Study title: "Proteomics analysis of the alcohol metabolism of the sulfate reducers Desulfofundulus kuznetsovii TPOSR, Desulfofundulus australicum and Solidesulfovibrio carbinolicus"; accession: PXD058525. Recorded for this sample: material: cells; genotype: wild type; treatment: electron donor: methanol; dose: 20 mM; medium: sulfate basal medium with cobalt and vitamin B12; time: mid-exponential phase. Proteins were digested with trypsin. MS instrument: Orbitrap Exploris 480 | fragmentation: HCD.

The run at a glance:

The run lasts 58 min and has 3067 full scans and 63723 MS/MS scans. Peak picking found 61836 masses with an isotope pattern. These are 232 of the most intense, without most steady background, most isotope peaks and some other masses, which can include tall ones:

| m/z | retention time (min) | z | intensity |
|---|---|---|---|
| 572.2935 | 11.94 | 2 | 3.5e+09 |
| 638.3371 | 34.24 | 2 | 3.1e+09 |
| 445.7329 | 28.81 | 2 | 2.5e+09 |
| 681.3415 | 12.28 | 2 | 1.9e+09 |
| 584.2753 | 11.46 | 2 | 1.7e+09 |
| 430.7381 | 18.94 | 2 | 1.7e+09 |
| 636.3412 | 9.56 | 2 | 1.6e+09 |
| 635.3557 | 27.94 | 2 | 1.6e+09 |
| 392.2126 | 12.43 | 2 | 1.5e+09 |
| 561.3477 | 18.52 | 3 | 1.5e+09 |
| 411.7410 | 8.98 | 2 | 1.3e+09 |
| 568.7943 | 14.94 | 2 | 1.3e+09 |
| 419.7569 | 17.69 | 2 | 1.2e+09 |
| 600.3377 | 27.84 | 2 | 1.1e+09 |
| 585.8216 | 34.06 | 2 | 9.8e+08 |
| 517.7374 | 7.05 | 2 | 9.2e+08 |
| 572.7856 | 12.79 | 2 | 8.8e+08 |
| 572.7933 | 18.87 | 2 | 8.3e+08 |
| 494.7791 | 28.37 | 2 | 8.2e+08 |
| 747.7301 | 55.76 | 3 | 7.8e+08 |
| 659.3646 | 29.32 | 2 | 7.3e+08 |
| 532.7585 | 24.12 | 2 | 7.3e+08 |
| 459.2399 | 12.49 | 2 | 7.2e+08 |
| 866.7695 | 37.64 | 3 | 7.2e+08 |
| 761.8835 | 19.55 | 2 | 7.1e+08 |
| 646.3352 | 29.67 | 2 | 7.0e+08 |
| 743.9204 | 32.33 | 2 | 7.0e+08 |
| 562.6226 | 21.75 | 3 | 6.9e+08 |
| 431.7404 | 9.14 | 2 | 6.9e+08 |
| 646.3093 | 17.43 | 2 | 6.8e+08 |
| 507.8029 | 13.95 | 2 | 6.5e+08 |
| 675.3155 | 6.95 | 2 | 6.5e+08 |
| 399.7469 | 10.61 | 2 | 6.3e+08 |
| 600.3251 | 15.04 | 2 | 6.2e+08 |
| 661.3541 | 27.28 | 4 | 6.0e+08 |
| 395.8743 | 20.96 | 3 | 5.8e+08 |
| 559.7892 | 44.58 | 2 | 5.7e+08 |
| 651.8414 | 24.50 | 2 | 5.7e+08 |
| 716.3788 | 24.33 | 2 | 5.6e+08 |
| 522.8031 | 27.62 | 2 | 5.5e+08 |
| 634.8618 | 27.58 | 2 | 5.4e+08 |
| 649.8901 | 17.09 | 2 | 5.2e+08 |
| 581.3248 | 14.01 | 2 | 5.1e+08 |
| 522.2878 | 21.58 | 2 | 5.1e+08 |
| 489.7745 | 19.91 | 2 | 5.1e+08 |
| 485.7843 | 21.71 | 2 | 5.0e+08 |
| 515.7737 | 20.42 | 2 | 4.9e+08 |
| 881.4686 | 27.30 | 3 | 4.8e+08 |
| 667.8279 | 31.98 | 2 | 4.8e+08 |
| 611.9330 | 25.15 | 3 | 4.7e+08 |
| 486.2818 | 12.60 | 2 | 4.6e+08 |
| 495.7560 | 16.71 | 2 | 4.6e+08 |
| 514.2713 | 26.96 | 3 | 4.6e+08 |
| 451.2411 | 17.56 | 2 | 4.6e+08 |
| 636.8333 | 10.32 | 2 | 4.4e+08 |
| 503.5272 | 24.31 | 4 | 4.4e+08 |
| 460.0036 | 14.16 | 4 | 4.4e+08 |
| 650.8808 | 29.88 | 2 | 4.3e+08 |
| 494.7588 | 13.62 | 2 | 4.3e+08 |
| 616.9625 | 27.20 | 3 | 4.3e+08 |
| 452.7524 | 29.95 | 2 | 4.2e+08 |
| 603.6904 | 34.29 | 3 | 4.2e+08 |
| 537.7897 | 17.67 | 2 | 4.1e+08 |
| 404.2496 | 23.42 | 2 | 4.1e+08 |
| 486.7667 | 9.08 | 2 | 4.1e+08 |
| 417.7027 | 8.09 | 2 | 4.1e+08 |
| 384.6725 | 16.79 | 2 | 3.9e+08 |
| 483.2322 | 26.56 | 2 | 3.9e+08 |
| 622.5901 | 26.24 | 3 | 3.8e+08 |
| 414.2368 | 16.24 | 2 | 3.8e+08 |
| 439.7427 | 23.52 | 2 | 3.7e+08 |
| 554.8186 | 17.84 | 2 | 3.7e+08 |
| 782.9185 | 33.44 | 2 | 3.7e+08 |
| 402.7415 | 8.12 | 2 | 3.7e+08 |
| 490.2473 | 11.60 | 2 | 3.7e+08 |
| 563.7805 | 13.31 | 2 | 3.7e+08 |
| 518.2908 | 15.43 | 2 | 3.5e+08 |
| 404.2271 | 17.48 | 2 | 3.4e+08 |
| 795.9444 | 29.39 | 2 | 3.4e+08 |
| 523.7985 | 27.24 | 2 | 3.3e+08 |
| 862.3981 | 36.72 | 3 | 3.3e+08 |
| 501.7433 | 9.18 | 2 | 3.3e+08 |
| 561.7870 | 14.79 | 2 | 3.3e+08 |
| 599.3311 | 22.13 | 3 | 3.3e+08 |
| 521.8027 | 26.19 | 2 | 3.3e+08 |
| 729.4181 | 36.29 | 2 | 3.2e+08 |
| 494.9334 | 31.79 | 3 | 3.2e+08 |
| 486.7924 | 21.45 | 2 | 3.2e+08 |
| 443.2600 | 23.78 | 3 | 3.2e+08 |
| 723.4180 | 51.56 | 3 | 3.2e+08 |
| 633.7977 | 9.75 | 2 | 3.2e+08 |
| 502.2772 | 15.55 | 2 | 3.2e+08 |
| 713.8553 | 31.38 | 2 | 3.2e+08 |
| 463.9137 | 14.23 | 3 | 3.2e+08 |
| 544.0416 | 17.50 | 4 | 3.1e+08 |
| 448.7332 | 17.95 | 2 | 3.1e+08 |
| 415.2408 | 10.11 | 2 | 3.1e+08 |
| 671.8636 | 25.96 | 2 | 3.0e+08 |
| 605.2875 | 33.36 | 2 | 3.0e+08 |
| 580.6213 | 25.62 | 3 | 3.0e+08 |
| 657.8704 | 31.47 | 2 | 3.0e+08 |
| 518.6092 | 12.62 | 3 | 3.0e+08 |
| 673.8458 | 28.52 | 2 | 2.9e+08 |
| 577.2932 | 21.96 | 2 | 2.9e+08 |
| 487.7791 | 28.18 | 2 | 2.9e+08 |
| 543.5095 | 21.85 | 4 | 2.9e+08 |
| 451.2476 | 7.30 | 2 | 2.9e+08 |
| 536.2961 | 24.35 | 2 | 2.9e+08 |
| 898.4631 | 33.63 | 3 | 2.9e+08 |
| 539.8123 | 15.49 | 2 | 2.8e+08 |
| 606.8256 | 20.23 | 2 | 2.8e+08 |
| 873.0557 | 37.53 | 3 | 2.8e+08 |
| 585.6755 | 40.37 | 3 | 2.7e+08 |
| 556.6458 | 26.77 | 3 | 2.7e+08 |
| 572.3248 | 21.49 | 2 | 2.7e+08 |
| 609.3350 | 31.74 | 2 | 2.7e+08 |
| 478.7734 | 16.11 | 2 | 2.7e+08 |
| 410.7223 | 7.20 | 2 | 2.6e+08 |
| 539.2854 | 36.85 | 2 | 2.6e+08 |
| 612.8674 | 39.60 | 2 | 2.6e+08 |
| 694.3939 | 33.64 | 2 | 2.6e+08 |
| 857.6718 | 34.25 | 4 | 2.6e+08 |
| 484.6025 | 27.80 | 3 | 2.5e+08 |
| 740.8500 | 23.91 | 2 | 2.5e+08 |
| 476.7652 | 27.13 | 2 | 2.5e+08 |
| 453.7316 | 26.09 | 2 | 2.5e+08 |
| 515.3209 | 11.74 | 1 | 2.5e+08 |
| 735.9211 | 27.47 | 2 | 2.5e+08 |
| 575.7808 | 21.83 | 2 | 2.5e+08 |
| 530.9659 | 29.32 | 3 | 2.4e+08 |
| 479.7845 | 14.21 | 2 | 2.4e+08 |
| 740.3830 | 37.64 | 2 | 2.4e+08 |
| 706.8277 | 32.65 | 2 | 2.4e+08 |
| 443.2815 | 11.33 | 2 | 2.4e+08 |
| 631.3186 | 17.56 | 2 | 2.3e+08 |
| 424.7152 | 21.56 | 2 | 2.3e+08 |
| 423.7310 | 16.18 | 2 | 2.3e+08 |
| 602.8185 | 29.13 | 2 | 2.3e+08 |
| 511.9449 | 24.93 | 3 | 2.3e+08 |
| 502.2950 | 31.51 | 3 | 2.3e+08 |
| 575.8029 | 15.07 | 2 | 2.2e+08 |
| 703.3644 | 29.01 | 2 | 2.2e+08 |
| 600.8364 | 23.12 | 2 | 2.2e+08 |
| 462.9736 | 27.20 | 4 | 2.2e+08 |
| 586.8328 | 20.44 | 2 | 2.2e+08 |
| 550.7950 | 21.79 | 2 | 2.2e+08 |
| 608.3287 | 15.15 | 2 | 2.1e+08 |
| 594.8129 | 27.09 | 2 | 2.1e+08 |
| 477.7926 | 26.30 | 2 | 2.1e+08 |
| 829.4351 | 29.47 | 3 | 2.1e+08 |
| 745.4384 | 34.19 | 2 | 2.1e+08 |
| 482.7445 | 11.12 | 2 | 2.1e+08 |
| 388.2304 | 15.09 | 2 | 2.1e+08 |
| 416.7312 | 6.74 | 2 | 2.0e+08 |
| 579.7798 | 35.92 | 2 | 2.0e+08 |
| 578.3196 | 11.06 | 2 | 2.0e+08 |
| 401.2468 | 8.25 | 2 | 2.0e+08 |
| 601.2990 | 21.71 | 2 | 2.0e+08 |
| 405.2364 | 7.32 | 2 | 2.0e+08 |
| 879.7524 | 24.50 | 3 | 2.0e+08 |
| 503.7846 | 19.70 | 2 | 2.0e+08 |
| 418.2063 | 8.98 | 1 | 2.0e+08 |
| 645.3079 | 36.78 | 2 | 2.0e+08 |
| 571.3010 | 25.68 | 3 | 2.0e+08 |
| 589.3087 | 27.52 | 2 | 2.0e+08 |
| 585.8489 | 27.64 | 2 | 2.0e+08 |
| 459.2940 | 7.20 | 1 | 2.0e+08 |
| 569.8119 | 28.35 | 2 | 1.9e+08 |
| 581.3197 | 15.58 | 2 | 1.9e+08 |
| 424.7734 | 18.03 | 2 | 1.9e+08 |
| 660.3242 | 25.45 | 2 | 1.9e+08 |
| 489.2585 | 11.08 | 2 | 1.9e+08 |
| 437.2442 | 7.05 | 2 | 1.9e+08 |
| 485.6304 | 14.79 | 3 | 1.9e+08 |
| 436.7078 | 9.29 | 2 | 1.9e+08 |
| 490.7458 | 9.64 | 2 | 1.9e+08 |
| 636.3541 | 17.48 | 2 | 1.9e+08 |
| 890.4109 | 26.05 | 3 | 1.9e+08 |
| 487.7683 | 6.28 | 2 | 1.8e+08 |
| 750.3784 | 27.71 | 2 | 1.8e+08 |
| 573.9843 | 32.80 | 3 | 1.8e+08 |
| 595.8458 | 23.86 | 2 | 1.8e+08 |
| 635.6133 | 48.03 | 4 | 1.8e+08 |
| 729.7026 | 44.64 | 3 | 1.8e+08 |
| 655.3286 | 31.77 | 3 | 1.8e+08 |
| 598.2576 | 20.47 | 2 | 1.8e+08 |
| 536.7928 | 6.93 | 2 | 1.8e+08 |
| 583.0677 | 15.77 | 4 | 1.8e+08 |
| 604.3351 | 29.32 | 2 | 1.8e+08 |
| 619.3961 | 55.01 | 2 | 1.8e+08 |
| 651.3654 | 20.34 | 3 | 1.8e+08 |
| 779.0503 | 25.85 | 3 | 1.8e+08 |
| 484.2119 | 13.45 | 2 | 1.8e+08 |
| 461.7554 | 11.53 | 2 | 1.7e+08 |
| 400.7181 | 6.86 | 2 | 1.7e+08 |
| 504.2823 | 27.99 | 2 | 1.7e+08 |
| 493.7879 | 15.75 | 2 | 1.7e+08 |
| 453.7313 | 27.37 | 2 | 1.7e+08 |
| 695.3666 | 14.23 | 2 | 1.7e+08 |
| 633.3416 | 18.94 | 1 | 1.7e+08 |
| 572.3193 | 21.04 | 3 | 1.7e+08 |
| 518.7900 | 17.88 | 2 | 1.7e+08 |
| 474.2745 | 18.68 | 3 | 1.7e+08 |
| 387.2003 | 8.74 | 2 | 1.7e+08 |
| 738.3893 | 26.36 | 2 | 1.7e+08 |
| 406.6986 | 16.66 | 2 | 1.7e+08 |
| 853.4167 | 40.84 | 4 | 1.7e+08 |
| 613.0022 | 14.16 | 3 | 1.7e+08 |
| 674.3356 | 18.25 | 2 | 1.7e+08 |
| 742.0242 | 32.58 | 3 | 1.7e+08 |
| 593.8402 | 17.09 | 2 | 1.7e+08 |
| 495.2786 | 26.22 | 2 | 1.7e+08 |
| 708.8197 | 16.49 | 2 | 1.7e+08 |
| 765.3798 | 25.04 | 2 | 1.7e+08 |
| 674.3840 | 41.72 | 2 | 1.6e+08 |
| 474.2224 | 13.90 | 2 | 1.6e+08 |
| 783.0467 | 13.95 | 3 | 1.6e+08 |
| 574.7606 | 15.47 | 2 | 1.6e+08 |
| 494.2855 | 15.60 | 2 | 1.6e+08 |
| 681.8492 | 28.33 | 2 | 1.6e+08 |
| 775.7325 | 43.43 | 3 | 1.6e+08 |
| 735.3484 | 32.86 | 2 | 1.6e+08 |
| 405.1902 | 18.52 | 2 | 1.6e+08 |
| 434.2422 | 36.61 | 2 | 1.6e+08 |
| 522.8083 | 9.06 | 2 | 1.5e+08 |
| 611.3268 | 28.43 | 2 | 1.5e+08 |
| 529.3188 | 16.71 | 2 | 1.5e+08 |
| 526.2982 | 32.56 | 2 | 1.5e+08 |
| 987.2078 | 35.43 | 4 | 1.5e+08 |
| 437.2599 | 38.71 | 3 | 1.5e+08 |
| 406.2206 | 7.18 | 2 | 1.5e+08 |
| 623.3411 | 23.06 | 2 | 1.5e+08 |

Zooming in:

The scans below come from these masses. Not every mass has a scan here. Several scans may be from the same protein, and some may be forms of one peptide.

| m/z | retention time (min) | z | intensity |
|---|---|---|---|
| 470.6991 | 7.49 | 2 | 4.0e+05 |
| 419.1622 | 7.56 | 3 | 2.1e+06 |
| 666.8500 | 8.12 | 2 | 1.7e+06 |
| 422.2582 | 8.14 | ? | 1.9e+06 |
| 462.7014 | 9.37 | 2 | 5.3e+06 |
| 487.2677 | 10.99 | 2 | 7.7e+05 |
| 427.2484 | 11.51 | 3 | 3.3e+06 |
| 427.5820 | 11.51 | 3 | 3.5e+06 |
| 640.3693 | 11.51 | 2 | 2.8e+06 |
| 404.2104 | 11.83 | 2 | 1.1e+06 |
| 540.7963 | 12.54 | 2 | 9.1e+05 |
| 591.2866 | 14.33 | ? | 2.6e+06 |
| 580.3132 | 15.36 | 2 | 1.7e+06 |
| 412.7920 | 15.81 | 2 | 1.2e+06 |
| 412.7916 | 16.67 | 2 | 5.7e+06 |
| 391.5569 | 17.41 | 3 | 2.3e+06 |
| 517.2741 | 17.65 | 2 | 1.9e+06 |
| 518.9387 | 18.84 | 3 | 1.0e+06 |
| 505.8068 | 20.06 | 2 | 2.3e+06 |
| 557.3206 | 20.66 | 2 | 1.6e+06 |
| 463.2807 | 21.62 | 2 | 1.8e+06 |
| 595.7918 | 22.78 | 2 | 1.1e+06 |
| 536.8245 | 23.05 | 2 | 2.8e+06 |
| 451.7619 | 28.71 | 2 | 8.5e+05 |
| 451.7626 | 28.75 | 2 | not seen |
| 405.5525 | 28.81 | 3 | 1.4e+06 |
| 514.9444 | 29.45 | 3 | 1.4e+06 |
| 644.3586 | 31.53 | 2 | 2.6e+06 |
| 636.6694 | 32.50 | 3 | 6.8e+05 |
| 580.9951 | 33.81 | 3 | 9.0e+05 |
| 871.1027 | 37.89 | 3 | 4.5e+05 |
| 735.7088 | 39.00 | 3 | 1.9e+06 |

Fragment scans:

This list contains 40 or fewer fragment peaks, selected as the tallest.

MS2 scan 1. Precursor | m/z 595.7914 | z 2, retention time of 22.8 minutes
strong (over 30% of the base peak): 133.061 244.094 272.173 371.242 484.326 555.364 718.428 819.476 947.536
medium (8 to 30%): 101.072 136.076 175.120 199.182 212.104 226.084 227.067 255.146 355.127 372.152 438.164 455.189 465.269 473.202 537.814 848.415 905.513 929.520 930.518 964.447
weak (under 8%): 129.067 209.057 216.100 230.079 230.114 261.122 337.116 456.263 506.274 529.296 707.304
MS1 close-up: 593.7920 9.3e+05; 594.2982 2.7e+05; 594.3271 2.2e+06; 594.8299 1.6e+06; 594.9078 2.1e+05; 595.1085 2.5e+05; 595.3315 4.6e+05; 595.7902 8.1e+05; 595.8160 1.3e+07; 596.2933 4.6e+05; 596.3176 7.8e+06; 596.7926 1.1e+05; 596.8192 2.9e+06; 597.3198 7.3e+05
Assignments: y1 +R 175.120, y8 848.415, b3 +DGG 230.079
Rank 1: DGGLSVDDGLSR (90%)
Protein: 1-(5-phosphoribosyl)-5-amino-4-imidazole-carboxylate carboxylase (C3Y92_07460, A0A4P6HQ79, Solidesulfovibrio carbinolicus)
Likely also present: DQQTYAIVPR (2+), giving b2 244.094, y2 272.173, y3 371.242, b3 372.152, b4 473.202, y4 484.326, y5 555.364, b6 707.304, y6 718.428, y7 819.476, y8 947.536

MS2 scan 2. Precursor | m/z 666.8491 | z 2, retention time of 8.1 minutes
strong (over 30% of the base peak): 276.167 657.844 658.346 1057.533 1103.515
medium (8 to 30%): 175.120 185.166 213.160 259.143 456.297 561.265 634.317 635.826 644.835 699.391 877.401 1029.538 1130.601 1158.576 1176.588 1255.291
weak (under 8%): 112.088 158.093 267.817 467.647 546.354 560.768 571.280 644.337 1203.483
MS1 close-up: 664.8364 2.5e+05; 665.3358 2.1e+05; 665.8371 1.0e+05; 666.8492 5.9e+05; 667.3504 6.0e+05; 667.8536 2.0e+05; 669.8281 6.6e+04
Assignments: y1 +R 175.120, y2 +T 276.167, y6 634.317, y8 +NE 877.401, y10(2+) +SR 560.768, b2 +VI 213.160, b4 +SR 456.297, b6 +NE 699.391, b10 1057.533, b11 +T 1158.576, y1-NH3 158.093, y2-NH3 259.143, y10-NH3 1103.515, b11-NH3(2+) 571.280, a2 185.166, a10 1029.538, precursor-H2O(2+) 657.844, precursor-NH3(2+) 658.346, imm(R-NH3) 112.088, y10(2+) M+1 561.265
Rank 1: VISRNETAGETR (90%)
Protein: Conjugal transfer protein TraB (C3Y92_04095, A0A4P6HI38, Solidesulfovibrio carbinolicus)

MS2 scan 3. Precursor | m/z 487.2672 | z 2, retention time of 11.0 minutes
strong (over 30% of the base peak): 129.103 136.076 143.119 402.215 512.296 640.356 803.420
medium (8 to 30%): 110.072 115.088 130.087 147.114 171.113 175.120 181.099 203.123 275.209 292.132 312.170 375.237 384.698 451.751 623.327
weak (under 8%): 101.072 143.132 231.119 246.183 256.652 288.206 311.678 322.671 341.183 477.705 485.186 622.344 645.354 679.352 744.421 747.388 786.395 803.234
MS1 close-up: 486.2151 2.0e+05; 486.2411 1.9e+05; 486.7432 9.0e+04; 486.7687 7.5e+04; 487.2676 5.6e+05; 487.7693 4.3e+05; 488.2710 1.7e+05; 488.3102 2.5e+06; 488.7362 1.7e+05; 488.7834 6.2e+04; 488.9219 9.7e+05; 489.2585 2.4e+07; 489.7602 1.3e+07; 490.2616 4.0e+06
Assignments: y1 +R 175.120, y2 +L 288.206, y3 +S 375.237, y4 +H 512.296, y4(2+) 256.652, y5 +Q 640.356, y6 +Y 803.420, y6(2+) 402.215, y7(2+) +V 451.751, b2 +AV 171.113, y5-H2O 622.344, y5-NH3 623.327, y5-H2O(2+) 311.678, y5-NH3(2+) 312.170, y6-NH3 786.395, a2 143.119, int(YQ) 292.132, imm(Q) 101.072, imm(H) 110.072, imm(Y) 136.076
Rank 1: AVYQHSLR (99%)
Protein: DNA-binding transcriptional regulator NtrC (C3Y92_13495, A0A4V0YR11, Solidesulfovibrio carbinolicus)

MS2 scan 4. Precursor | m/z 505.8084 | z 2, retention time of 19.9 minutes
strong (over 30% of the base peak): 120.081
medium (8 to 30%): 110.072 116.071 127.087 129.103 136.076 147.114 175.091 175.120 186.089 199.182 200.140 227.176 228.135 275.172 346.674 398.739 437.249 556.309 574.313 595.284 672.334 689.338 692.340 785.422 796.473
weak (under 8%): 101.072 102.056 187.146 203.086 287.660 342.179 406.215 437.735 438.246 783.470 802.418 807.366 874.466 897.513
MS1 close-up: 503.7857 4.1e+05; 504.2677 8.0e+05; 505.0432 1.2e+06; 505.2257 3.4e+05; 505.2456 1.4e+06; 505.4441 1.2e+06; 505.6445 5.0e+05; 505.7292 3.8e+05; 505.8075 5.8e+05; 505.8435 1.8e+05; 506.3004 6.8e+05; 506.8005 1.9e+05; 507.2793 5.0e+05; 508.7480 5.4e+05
Assignments: y1 +P 116.071, y7 783.470, y8 +N 897.513, b2 +IN 228.135, b3 +N 342.179, b4-H2O 437.249, a2 200.140, imm(Q) 101.072
Rank 1: INNLIQAKP (90%)
Protein: 1-(5-phosphoribosyl)-5-amino-4-imidazole-carboxylate carboxylase (C3Y92_07460, A0A4P6HQ79, Solidesulfovibrio carbinolicus)

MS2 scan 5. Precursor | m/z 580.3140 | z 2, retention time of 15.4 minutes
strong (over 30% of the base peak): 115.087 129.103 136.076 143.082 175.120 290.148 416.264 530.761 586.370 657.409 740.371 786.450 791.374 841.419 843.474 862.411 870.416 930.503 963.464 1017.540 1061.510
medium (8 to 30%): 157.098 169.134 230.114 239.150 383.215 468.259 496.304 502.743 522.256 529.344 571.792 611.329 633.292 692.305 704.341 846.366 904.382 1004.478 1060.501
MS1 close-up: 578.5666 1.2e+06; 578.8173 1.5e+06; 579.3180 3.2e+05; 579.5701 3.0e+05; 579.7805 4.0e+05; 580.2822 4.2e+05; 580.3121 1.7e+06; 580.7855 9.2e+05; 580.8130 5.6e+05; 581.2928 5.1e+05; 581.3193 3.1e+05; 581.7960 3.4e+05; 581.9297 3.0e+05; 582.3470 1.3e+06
Assignments: y1 +R 175.120, y4 +AAV 416.264, y5 +I 529.344, y6 +G 586.370, y7 +A 657.409, y8 +E 786.450, y9 +G 843.474, y10 +S 930.503, y11 +S 1017.540, b2 +AA 143.082, b3 +S 230.114, a2 115.087, precursor-NH3(2+) 571.792
Rank 1: AASSGEAGIAAVR (99%)
Protein: DNA-binding transcriptional regulator NtrC (C3Y92_13495, A0A4V0YR11, Solidesulfovibrio carbinolicus)
Likely also present: VGYTEDLAHR (2+), giving b2 157.098, y3 383.215, y4 496.304, y5 611.329, y6 740.371, y7 841.419, y8 1004.478, y9 1061.510

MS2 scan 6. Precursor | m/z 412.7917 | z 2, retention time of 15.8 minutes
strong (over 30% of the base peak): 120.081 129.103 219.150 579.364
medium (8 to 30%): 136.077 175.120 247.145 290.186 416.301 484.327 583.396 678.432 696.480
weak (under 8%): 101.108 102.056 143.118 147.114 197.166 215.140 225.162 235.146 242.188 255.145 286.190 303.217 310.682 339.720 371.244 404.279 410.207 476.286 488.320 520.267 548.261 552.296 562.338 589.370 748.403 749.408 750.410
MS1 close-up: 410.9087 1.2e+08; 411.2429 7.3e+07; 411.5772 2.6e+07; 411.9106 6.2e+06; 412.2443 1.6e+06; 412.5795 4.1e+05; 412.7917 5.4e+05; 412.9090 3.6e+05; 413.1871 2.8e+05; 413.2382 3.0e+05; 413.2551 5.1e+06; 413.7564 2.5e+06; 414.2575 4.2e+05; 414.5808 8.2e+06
Assignments: y1 +R 175.120, y3 +VP 371.244, y4 +L 484.327, y5 +V 583.396, y6 +L 696.480, b2 +KL 242.188, y2-NH3 255.145, b2-NH3 225.162, a1 101.108, precursor-NH3(2+) 404.279
Rank 1: KLVLVPR (70%); KLVIVPR (25%)
The I/L forms fit the peaks equally well.
Protein: Flavin prenyltransferase UbiX (ubiX, A0A4P6HL77, Solidesulfovibrio carbinolicus)

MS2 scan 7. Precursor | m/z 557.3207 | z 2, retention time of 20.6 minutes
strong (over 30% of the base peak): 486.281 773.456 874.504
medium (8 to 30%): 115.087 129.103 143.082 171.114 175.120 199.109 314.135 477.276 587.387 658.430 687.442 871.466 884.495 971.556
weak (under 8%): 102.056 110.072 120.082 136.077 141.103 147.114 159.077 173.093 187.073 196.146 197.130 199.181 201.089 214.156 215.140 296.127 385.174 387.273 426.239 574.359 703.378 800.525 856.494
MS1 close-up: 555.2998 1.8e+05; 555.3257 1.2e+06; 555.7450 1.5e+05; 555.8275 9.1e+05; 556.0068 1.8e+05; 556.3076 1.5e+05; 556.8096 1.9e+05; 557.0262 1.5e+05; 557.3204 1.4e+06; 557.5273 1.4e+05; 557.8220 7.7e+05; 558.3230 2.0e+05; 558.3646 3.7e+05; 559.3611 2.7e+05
Assignments: y1 +R 175.120, y3 +LV 387.273, y5 +TV 587.387, y6 +A 658.430, y7 +D 773.456, y8 +T 874.504, y9 +P 971.556, y9(2+) 486.281, b2 +AA 143.082, y8-H2O 856.494, y9-H2O(2+) 477.276, a2 115.087, int(DA-CO) 159.077, int(PT-CO) 171.114, int(AT) 173.093, int(DA) 187.073, int(PT) 199.109, int(PTD-H2O) 296.127, int(PTD) 314.135, int(APTD) 385.174
Rank 1: AAPTDATVLVR (99%)
Protein: DNA-binding transcriptional regulator NtrC (C3Y92_13495, A0A4V0YR11, Solidesulfovibrio carbinolicus)

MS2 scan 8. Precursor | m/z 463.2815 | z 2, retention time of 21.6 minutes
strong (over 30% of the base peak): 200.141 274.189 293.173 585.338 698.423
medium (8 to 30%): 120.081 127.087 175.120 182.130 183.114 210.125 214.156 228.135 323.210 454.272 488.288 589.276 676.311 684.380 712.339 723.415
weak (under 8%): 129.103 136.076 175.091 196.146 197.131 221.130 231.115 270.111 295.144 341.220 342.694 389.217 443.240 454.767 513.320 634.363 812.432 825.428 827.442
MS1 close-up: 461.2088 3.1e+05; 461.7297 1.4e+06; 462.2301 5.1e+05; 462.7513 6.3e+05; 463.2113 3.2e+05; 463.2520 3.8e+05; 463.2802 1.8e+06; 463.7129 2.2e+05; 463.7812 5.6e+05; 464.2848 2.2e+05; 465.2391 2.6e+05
Assignments: y1 +R 175.120, y2 +V 274.189, y3 +D 389.217, y4 +V 488.288, y5 +P 585.338, y5(2+) 293.173, y6 +I 698.423, b2 +QV 228.135, b3 +I 341.220, b2-H2O 210.125, b3-H2O 323.210, b6-H2O 634.363, a2 200.141, precursor-H2O(2+) 454.272, precursor-NH3(2+) 454.767, int(PV) 197.131
Rank 1: QVIPVDVR (99%)
Protein: DNA-binding transcriptional regulator NtrC (C3Y92_13495, A0A4V0YR11, Solidesulfovibrio carbinolicus)

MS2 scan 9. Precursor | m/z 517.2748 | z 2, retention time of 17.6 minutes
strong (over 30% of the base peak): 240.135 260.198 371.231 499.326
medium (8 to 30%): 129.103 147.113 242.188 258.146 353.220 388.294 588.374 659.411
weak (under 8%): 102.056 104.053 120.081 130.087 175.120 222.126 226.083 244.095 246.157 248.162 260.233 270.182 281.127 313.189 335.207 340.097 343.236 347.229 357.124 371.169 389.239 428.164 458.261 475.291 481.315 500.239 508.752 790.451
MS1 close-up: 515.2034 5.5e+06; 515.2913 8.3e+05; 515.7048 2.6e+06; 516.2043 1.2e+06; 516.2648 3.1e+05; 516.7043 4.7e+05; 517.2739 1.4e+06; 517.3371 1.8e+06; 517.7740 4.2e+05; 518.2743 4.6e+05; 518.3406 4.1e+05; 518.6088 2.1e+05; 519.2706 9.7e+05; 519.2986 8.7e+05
Assignments: y1 +K 147.113, y2 +T 248.162, y3 +V 347.229, y4 +Q 475.291, y5 +L 588.374, y6 +A 659.411, y7 +M 790.451, b2 +EN 244.095, y1-H2O 129.103, y1-NH3 130.087, y4-NH3 458.261, b2-H2O 226.083, b3-H2O 357.124, b4-H2O 428.164, a1 102.056, imm(M) 104.053
Rank 1: ENMALQVTK (99%)
Protein: Conjugal transfer protein TraB (C3Y92_04095, A0A4P6HI38, Solidesulfovibrio carbinolicus)

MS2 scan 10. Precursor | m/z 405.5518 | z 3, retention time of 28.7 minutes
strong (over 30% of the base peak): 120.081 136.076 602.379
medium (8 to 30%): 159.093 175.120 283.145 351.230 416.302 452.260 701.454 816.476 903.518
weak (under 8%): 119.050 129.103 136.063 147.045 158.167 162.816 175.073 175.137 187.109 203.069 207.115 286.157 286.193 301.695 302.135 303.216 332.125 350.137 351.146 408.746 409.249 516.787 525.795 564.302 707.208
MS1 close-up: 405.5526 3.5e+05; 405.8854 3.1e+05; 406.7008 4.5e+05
Assignments: no ion series assigned
Rank 1: no peptide assigned

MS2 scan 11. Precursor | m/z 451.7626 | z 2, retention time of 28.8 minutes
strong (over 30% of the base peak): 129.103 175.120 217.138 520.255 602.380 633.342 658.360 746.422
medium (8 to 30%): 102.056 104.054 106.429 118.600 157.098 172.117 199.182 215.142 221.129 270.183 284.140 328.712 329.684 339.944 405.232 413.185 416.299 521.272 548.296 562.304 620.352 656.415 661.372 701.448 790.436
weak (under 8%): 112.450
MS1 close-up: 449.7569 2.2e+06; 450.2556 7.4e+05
Assignments: y1 +R 175.120, y3 +MV 405.232, y4 +D 520.255, y5 +L 633.342, y6 +I 746.422, b2 +GV 157.098, b3 +I 270.183, a2 129.103, imm(M) 104.054
Rank 1: GVILDMVR (99%)
Protein: Uncharacterized protein (C3Y92_17580, A0A4P6HPC5, Solidesulfovibrio carbinolicus)

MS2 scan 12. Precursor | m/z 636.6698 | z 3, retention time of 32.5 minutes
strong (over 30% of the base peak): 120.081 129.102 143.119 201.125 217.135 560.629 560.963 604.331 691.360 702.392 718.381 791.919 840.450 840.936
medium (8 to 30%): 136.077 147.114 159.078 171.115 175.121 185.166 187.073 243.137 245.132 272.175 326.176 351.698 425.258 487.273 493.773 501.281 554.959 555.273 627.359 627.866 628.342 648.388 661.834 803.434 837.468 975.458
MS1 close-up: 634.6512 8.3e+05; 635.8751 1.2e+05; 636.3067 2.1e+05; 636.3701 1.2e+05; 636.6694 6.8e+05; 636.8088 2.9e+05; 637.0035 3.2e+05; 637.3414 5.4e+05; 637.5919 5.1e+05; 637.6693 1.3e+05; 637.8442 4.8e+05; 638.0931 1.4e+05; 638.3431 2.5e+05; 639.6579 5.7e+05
Assignments: y1 +R 175.121, y3 +LH 425.258, y10(2+) 604.331, y11(2+) +D 661.834, y12(2+) +L 718.381, y13(2+) +F 791.919, y14(2+) +P 840.450, b3 +DLP 326.176, y8-H2O(2+) 501.281, b10-H2O(2+) 555.273, a2 201.125, int(PF-CO) 217.135, int(PF) 245.132, imm(F) 120.081
Rank 1: DLPFLDMGHTKLDLHR (90%)
Protein: 1-(5-phosphoribosyl)-5-amino-4-imidazole-carboxylate carboxylase (C3Y92_07460, A0A4P6HQ79, Solidesulfovibrio carbinolicus)

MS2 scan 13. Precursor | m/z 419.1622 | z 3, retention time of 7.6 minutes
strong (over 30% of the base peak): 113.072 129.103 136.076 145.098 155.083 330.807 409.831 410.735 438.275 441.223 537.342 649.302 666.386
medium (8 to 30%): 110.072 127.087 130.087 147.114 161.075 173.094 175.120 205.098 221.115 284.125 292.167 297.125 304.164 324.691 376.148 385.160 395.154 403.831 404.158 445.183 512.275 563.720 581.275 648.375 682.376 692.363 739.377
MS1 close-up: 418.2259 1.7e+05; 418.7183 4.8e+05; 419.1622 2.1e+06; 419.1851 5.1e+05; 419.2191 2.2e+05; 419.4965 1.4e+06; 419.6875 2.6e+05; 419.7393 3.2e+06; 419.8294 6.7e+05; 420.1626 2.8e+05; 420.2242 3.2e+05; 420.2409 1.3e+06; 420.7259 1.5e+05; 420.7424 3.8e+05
Assignments: no ion series assigned
Rank 1: no peptide assigned

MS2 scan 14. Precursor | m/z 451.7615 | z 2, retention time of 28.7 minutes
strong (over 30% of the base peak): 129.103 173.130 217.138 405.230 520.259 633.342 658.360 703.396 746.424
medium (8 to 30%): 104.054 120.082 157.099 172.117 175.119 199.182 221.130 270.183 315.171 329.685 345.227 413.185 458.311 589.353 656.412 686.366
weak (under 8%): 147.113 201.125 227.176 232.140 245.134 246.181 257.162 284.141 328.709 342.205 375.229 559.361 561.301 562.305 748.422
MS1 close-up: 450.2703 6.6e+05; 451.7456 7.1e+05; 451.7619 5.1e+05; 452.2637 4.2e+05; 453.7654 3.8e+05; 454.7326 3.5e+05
Same precursor as scan 11 and at about the same time. The peaks in common include that scan's b2, b3, y1, y3, y4, y5 and y6.
Assignments: y1 +R 175.119, y3 +MV 405.230, y4 +D 520.259, y5 +L 633.342, y6 +I 746.424, b2 +GV 157.099, b3 +I 270.183, y2-NH3 257.162, a2 129.103, int(IL-CO) 199.182, int(IL) 227.176, int(ILD) 342.205, imm(M) 104.054
Rank 1: GVILDMVR (98%)
Protein: Uncharacterized protein (C3Y92_17580, A0A4P6HPC5, Solidesulfovibrio carbinolicus)

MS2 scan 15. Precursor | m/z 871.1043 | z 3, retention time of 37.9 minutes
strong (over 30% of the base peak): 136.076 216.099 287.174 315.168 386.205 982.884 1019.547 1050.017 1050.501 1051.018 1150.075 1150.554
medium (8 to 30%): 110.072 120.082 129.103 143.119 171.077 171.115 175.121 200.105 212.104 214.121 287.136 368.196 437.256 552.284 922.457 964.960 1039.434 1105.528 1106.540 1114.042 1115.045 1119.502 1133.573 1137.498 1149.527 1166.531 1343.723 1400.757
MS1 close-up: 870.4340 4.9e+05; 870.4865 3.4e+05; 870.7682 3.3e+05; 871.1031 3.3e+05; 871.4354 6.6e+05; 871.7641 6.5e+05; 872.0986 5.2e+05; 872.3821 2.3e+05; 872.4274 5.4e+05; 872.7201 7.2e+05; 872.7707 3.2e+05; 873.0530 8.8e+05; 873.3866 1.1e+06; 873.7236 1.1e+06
Assignments: no ion series assigned
Rank 1: no confident match

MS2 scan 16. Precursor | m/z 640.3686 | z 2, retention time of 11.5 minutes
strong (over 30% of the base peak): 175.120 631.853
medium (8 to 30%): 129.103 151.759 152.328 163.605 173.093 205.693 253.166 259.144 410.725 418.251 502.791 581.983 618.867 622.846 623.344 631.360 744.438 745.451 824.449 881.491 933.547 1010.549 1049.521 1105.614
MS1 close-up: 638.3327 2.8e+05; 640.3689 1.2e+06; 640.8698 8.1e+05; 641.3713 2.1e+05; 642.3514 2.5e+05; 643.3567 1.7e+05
Assignments: y1 +R 175.120, y7 744.438, y8 +H 881.491, y9 +E 1010.549, b7(2+) 410.725, b9(2+) +LA 502.791, b10 +T 1105.614, y2-NH3 259.144, b2-NH3 253.166, precursor-H2O(2+) 631.360, precursor-NH3(2+) 631.853, int(AT) 173.093
Rank 1: LREHANVLATR (99%)
Protein: 1-(5-phosphoribosyl)-5-amino-4-imidazole-carboxylate carboxylase (C3Y92_07460, A0A4P6HQ79, Solidesulfovibrio carbinolicus)

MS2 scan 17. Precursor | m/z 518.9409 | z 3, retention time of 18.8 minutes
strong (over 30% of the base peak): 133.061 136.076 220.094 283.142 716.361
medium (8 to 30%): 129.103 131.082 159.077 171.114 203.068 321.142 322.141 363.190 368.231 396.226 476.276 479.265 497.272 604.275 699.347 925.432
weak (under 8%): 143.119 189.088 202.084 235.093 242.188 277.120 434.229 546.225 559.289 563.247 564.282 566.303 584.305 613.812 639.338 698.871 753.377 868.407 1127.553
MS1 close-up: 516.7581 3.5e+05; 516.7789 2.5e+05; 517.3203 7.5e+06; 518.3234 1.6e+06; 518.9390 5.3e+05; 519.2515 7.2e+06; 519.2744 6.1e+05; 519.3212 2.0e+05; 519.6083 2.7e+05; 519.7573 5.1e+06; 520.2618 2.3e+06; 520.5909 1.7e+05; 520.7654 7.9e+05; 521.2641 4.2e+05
Assignments: y9 1127.553, y9(2+) 564.282, y10(2+) +V 613.812, y12(2+) +GL 698.871, b2 +AS 159.077, b6-H2O 497.272, a2 131.082
Rank 1: ASGLVSMSDKEFKR (60%)
Protein: protein-glutamate O-methyltransferase (C3Y92_11445, A0A4P6HP03, Solidesulfovibrio carbinolicus), if the peptide is right

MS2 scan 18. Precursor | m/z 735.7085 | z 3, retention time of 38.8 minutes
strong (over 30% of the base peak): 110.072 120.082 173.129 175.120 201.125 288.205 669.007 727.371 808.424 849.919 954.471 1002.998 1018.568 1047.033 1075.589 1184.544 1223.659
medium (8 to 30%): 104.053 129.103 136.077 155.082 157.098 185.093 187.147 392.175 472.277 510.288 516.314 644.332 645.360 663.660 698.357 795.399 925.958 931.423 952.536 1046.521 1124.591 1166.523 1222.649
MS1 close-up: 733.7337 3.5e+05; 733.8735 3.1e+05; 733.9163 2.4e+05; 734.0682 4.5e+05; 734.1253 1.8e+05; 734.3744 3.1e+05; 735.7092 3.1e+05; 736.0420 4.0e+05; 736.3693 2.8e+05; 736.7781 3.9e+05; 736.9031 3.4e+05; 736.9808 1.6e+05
Assignments: y1 +R 175.120, y2 +L 288.205, y4 +EV 516.314, y5 +E 645.360, y6 +Y 808.424, y8 +PI 1018.568, y9 +G 1075.589, y10 +F 1222.649, y13(2+) +TEH 795.399, y15(2+) +NF 925.958, y16(2+) +G 954.471, y17(2+) +P 1002.998, y17(3+) 669.007, y18(2+) +S 1046.521, b2 +IS 201.125, a2 173.129, int(PG) 155.082, int(SP-CO) 157.098, int(SP) 185.093, imm(H) 110.072, imm(F) 120.082, imm(Y) 136.077, y10 M+1 1223.659
Rank 1: ISPGNFTEHFGPIYEEVLR (99%)
Protein: Conjugal transfer protein TraB (C3Y92_04095, A0A4P6HI38, Solidesulfovibrio carbinolicus)

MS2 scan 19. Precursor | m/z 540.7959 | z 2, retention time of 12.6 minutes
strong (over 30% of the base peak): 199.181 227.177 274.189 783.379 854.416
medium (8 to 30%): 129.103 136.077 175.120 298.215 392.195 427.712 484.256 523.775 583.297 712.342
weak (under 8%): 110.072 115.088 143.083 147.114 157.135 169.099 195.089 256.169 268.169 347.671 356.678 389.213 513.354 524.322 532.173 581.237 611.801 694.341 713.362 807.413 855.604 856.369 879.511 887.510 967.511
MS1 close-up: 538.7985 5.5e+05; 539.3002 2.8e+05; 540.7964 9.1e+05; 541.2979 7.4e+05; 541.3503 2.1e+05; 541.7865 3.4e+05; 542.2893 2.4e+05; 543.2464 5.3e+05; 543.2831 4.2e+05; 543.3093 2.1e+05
Assignments: y1 +R 175.120, y2 +V 274.189, y3 +D 389.213, y5 +GH 583.297, y6 +E 712.342, y6(2+) 356.678, y7 +A 783.379, y7(2+) 392.195, y8 +A 854.416, y8(2+) 427.712, y9 +L 967.511, y9(2+) 484.256, b2 +LL 227.177, b3 +A 298.215, b8 807.413, y6-H2O 694.341, y6-H2O(2+) 347.671, a2 199.181, int(AA-CO) 115.088, int(AA) 143.083, int(GH) 195.089, int(LAA) 256.169, imm(H) 110.072
Rank 1: LLAAEGHDVR (99%)
Protein: DNA-binding transcriptional regulator NtrC (C3Y92_13495, A0A4V0YR11, Solidesulfovibrio carbinolicus)

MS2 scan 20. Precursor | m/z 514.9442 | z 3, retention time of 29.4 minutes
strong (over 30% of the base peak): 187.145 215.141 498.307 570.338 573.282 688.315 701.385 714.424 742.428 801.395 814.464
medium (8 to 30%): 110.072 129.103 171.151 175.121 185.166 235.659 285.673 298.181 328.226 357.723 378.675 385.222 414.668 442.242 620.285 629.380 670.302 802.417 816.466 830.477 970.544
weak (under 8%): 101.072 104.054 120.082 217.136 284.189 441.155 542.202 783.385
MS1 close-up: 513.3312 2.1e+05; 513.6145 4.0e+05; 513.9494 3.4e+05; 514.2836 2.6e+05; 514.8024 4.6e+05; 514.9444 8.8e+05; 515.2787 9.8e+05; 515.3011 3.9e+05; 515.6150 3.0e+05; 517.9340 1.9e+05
Assignments: y4 442.242, y5 +M 573.282, y6 +D 688.315, y7 +L 801.395, b3 +LRD 385.222, b4 +L 498.307, b5(2+) +P 298.181, b6 +F 742.428, b8 +LD 970.544, y1-H2O 129.103, y6-H2O 670.302, y7-H2O 783.385, int(DMGH) 441.155, imm(M) 104.054, imm(H) 110.072, imm(F) 120.082
Rank 1: LRDLPFLDMGHTK (99%)
Protein: 1-(5-phosphoribosyl)-5-amino-4-imidazole-carboxylate carboxylase (C3Y92_07460, A0A4P6HQ79, Solidesulfovibrio carbinolicus)

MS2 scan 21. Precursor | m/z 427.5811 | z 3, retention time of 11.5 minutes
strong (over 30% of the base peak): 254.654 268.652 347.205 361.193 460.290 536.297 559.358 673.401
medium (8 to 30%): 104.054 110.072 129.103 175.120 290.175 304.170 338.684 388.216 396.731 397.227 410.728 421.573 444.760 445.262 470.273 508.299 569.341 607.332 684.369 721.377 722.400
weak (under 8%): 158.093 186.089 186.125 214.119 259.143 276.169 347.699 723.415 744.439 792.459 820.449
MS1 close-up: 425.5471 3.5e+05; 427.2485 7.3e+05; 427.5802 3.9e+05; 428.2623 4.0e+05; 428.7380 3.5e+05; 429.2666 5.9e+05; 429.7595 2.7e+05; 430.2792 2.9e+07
Assignments: y1 +R 175.120, y2 +T 276.169, y3 +A 347.205, y4 +L 460.290, y5 +V 559.358, y6 +N 673.401, y7 +A 744.439, b4 536.297, b4(2+) 268.652, b5 +A 607.332, b5(2+) 304.170, b6 +N 721.377, b6(2+) 361.193, b7 +V 820.449, b7(2+) 410.728, y1-NH3 158.093, y2-NH3 259.143, a4 508.299, precursor-NH3(3+) 421.573, int(AN) 186.089, int(NV-CO) 186.125, int(NV) 214.119, imm(H) 110.072
Rank 1: LREHANVLATR as its M+1 isotope (99%)
Protein: 1-(5-phosphoribosyl)-5-amino-4-imidazole-carboxylate carboxylase (C3Y92_07460, A0A4P6HQ79, Solidesulfovibrio carbinolicus)

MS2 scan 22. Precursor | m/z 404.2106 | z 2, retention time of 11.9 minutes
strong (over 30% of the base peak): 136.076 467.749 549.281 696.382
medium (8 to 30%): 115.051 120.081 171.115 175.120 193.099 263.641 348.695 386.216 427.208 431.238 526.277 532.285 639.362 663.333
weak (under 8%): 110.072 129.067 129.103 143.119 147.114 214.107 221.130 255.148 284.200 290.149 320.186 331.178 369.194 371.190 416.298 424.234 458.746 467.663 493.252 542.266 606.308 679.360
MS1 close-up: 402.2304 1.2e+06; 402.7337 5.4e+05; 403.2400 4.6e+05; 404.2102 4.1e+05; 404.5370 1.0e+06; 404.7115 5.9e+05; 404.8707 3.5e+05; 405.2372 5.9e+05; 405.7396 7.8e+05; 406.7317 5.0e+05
Assignments: y1 +R 175.120, y4 +GAQ 431.238, y5 +T 532.285, y6 +F 679.360, b2 +GA 129.067, y6-H2O(2+) 331.178, imm(F) 120.081
Rank 1: GAFTGAQR (55%); GAFTGAGAR (20%)
The evidence is split between these peptides.

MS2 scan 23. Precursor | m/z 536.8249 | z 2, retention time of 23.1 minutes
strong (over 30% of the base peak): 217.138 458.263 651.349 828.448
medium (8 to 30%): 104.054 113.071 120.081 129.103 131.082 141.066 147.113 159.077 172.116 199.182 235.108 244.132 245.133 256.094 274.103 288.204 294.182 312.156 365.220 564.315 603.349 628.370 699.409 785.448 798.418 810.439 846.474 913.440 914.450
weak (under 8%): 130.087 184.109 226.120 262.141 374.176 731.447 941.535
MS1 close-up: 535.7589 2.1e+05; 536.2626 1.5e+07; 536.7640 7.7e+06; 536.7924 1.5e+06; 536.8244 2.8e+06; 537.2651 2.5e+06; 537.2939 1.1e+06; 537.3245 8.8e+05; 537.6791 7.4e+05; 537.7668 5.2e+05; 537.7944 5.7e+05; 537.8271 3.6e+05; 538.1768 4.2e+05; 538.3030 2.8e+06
Assignments: y2 +IR 288.204, y5 +LSD 603.349, y6 +K 731.447, y7 +D 846.474, b7 785.448, a2 199.182
Rank 1: LLDKLSDIR (99%)
Protein: 1-(5-phosphoribosyl)-5-amino-4-imidazole-carboxylate carboxylase (C3Y92_07460, A0A4P6HQ79, Solidesulfovibrio carbinolicus)
Likely also present: MIEAGLPVDK (2+), giving y1 147.113, b2 245.133, y2 262.141, b3 374.176, y4 458.263, y6 628.370, y7 699.409, y8 828.448, y9 941.535

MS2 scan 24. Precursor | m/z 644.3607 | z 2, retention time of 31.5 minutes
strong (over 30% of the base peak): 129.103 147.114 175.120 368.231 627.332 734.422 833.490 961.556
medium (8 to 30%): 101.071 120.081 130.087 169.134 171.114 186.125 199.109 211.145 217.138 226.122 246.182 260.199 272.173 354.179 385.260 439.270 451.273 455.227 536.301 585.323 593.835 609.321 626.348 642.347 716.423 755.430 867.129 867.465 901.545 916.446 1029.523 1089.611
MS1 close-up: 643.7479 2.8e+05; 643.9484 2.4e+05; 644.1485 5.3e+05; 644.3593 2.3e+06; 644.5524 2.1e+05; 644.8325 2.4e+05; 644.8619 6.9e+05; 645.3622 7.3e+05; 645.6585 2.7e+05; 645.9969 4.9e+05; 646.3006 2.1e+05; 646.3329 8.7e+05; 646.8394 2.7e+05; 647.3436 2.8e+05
Assignments: y1 +R 175.120, y6 734.422, y7 +V 833.490, y8 +Q 961.556, y9 +Q 1089.611, y10(2+) +P 593.835, b2 +TP 199.109, b4 +QQ 455.227, y9-H2O(2+) 536.301, y10-NH3(2+) 585.323, a2 171.114, int(PQQ) 354.179, imm(Q) 101.071, imm(F) 120.081
Rank 1: TPQQVGEIFLR (99%)
Protein: 1-(5-phosphoribosyl)-5-amino-4-imidazole-carboxylate carboxylase (C3Y92_07460, A0A4P6HQ79, Solidesulfovibrio carbinolicus)

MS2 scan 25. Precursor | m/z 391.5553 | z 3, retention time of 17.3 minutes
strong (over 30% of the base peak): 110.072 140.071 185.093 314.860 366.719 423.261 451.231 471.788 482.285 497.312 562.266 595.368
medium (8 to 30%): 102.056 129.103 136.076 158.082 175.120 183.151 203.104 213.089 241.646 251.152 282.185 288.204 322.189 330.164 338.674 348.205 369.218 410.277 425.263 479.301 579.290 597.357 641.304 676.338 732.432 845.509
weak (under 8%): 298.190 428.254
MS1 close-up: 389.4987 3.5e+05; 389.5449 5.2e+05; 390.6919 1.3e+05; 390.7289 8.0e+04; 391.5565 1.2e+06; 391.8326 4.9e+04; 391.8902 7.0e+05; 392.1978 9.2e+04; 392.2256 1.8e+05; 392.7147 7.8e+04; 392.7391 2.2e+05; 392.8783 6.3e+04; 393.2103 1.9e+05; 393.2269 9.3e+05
Assignments: y1 +R 175.120, y2 +L 288.204, y3 +H 425.263, y4 +G 482.285, y4(2+) 241.646, y5 +L 595.368, y5(2+) 298.190, y6 +H 732.432, y6(2+) 366.719, y7 +L 845.509, y7(2+) 423.261, y8(2+) +P 471.788, y8(3+) 314.860, b2-H2O 213.089, a1 102.056, a2 203.104, int(LH) 251.152, int(PLH) 348.205, imm(H) 110.072
Rank 1: ETPLHLGHLR (90%)
Protein: Flavin prenyltransferase UbiX (ubiX, A0A4P6HL77, Solidesulfovibrio carbinolicus)

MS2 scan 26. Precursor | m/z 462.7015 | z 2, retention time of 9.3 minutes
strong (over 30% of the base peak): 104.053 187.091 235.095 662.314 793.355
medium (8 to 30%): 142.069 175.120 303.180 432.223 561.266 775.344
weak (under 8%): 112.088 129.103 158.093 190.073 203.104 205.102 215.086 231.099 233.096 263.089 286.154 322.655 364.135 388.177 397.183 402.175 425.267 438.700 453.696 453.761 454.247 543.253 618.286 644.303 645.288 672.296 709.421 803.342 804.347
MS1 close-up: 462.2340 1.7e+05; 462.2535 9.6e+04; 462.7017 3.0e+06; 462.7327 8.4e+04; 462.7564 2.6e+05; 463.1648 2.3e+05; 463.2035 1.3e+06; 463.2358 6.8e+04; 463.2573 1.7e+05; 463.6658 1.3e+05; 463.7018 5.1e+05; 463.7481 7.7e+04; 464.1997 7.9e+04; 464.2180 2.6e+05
Assignments: y1 +R 175.120, y2 +Q 303.180, y3 +E 432.223, y4 +E 561.266, y5 +T 662.314, y6 +M 793.355, y6(2+) 397.183, b2 +MM 263.089, b3 +T 364.135, y1-NH3 158.093, y2-NH3 286.154, y4-H2O 543.253, y5-H2O 644.303, y5-NH3 645.288, y5-H2O(2+) 322.655, y6-H2O 775.344, y6-H2O(2+) 388.177, a2 235.095, precursor-H2O(2+) 453.696, int(TE-CO) 203.104, int(MT-CO) 205.102, int(MT-H2O) 215.086, int(TE) 231.099, int(MT) 233.096, imm(M) 104.053, imm(R-NH3) 112.088
Rank 1: MMTEEQR (99%)
Protein: Uncharacterized protein (C3Y92_18505, A0A4P6HPB3, Solidesulfovibrio carbinolicus)

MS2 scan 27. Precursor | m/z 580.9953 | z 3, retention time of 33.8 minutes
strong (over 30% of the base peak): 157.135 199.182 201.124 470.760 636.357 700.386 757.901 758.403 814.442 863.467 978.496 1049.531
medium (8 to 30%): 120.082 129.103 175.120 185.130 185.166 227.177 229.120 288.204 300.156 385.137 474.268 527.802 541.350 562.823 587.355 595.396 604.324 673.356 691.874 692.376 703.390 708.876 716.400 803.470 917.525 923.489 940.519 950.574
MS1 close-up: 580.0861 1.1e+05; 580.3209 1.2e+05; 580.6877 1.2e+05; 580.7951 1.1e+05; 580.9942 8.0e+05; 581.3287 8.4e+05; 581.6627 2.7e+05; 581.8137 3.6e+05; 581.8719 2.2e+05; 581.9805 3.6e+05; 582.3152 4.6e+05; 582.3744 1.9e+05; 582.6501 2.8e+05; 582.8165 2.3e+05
Assignments: y1 +R 175.120, y7 940.519, y7(2+) 470.760, y9(2+) +AI 562.823, y10(2+) +F 636.357, y11(2+) +Q 700.386, y12(2+) +D 757.901, y13(2+) +L 814.442, b2 +IL 227.177, y7-NH3 923.489, y11-NH3(2+) 691.874, a2 199.182, imm(F) 120.082, y11-NH3(2+) M+1 692.376, y12(2+) M+1 758.403
Rank 1: ILDQFAIPHDLFRR (99%)
Protein: Flavin prenyltransferase UbiX (ubiX, A0A4P6HL77, Solidesulfovibrio carbinolicus)

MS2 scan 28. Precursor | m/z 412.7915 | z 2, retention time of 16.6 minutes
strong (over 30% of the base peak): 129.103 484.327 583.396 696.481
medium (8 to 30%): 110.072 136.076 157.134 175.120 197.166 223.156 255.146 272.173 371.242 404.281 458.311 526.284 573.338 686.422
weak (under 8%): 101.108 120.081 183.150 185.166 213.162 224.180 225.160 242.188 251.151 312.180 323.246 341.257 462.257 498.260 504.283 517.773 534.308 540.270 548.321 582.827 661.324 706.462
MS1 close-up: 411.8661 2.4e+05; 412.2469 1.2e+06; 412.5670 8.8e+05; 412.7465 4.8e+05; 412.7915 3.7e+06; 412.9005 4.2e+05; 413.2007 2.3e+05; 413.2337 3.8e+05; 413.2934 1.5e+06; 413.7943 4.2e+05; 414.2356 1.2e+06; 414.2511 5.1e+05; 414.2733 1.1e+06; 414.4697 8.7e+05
Assignments: y1 +R 175.120, y2 +P 272.173, y3 +V 371.242, y4 +L 484.327, y5 +V 583.396, y6 +L 696.481, b2 +KL 242.188, b3 +V 341.257, y2-NH3 255.146, b2-H2O 224.180, b2-NH3 225.160, b3-H2O 323.246, a1 101.108, precursor-NH3(2+) 404.281, int(LV-CO) 185.166, int(LV) 213.162
Rank 1: KLVLVPR (70%); KLVIVPR (25%)
The I/L forms fit the peaks equally well.
Protein: Flavin prenyltransferase UbiX (ubiX, A0A4P6HL77, Solidesulfovibrio carbinolicus)

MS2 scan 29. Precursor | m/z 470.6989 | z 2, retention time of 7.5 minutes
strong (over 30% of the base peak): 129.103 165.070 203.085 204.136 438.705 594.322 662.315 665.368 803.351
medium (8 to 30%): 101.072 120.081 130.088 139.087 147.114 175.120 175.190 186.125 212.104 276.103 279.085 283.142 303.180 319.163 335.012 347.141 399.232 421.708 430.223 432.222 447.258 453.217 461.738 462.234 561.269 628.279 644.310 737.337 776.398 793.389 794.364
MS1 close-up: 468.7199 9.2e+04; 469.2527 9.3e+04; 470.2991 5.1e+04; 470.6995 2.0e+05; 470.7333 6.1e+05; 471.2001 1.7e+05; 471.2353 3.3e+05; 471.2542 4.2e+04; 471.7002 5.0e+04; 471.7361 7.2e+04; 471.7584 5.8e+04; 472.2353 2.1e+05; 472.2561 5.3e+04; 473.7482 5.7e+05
Compared with scan 26, the neutral mass is about 15.99 Da heavier. Recurring here: scan 26's y1, y2, y3, y4 and y5. Shifted by that mass: scan 26's b2 to 279.085.
Assignments: y1 +R 175.120, y2 +Q 303.180, y3 +E 432.222, y4 +E 561.269, y5 +T 662.315, b2 +MM(+15.99) 279.085, y5-H2O 644.310, imm(Q) 101.072
Rank 1: MM(+15.99)TEEQR (55%); M(+15.99)MTEEQR (45%)
The doubt is over which residue is modified.
Protein: Uncharacterized protein (C3Y92_18505, A0A4P6HPB3, Solidesulfovibrio carbinolicus)

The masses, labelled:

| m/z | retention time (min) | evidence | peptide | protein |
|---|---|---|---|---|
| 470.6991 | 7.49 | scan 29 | MM(+15.99)TEEQR (site uncertain) | Uncharacterized protein (A0A4P6HPB3) |
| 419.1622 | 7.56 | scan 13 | unknown | - |
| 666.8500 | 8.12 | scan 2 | VISRNETAGETR | Conjugal transfer protein TraB (A0A4P6HI38) |
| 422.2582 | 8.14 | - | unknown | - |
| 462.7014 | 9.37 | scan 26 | MMTEEQR | Uncharacterized protein (A0A4P6HPB3) |
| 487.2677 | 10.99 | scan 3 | AVYQHSLR | DNA-binding transcriptional regulator NtrC (A0A4V0YR11) |
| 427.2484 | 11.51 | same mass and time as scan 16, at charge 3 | LREHANVLATR | 1-(5-phosphoribosyl)-5-amino-4-imidazole-carboxylate carboxylase (A0A4P6HQ79) |
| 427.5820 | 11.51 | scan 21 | LREHANVLATR as its M+1 isotope | 1-(5-phosphoribosyl)-5-amino-4-imidazole-carboxylate carboxylase (A0A4P6HQ79) |
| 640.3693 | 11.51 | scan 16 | LREHANVLATR | 1-(5-phosphoribosyl)-5-amino-4-imidazole-carboxylate carboxylase (A0A4P6HQ79) |
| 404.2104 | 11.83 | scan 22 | GAFTGAQR (uncertain) | - |
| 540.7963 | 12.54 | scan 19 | LLAAEGHDVR | DNA-binding transcriptional regulator NtrC (A0A4V0YR11) |
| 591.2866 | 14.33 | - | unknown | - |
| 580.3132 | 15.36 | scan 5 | AASSGEAGIAAVR | DNA-binding transcriptional regulator NtrC (A0A4V0YR11) |
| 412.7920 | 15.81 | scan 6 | KLVLVPR (I or L uncertain) | ubiX |
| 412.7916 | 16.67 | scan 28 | KLVLVPR (I or L uncertain) | ubiX |
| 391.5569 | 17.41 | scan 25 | ETPLHLGHLR | ubiX |
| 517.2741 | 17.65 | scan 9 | ENMALQVTK | Conjugal transfer protein TraB (A0A4P6HI38) |
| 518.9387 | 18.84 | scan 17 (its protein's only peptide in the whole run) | ASGLVSMSDKEFKR (uncertain) | protein-glutamate O-methyltransferase (A0A4P6HP03), if the peptide is right (rests on one peptide) |
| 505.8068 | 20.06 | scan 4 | INNLIQAKP | 1-(5-phosphoribosyl)-5-amino-4-imidazole-carboxylate carboxylase (A0A4P6HQ79) |
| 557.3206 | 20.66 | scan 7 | AAPTDATVLVR | DNA-binding transcriptional regulator NtrC (A0A4V0YR11) |
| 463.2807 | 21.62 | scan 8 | QVIPVDVR | DNA-binding transcriptional regulator NtrC (A0A4V0YR11) |
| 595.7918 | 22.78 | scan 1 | DGGLSVDDGLSR | 1-(5-phosphoribosyl)-5-amino-4-imidazole-carboxylate carboxylase (A0A4P6HQ79) |
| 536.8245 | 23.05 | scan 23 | LLDKLSDIR | 1-(5-phosphoribosyl)-5-amino-4-imidazole-carboxylate carboxylase (A0A4P6HQ79) |
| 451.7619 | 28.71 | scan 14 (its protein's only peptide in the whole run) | GVILDMVR | Uncharacterized protein (A0A4P6HPC5) (rests on one peptide) |
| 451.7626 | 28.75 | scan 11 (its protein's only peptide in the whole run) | GVILDMVR | Uncharacterized protein (A0A4P6HPC5) (rests on one peptide) |
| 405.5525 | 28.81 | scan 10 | unknown | - |
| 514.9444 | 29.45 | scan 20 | LRDLPFLDMGHTK | 1-(5-phosphoribosyl)-5-amino-4-imidazole-carboxylate carboxylase (A0A4P6HQ79) |
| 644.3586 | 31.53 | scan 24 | TPQQVGEIFLR | 1-(5-phosphoribosyl)-5-amino-4-imidazole-carboxylate carboxylase (A0A4P6HQ79) |
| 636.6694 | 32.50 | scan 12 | DLPFLDMGHTKLDLHR | 1-(5-phosphoribosyl)-5-amino-4-imidazole-carboxylate carboxylase (A0A4P6HQ79) |
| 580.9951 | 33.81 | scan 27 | ILDQFAIPHDLFRR | ubiX |
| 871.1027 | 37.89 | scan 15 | unknown | - |
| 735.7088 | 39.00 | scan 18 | ISPGNFTEHFGPIYEEVLR | Conjugal transfer protein TraB (A0A4P6HI38) |

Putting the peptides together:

- Scans 1, 4, 12, 16, 20, 21, 23 and 24: 7 peptides of 1-(5-phosphoribosyl)-5-amino-4-imidazole-carboxylate carboxylase (C3Y92_07460, A0A4P6HQ79, Solidesulfovibrio carbinolicus). These scans cover residues 16-45, 61-82, 162-170 and 245-253 of its 253 residues.
- Scans 2, 9 and 18: 3 peptides of Conjugal transfer protein TraB (C3Y92_04095, A0A4P6HI38, Solidesulfovibrio carbinolicus). These scans cover residues 5-13 and 25-55 of its 69 residues.
- Scans 3, 5, 7, 8 and 19: 5 peptides of DNA-binding transcriptional regulator NtrC (C3Y92_13495, A0A4V0YR11, Solidesulfovibrio carbinolicus). These scans cover residues 20-42, 157-167, 180-187 and 268-275 of its 473 residues.
- Scans 6, 25, 27 and 28: 3 peptides of Flavin prenyltransferase UbiX (ubiX, A0A4P6HL77, Solidesulfovibrio carbinolicus). These scans cover residues 117-133 and 170-183 of its 189 residues.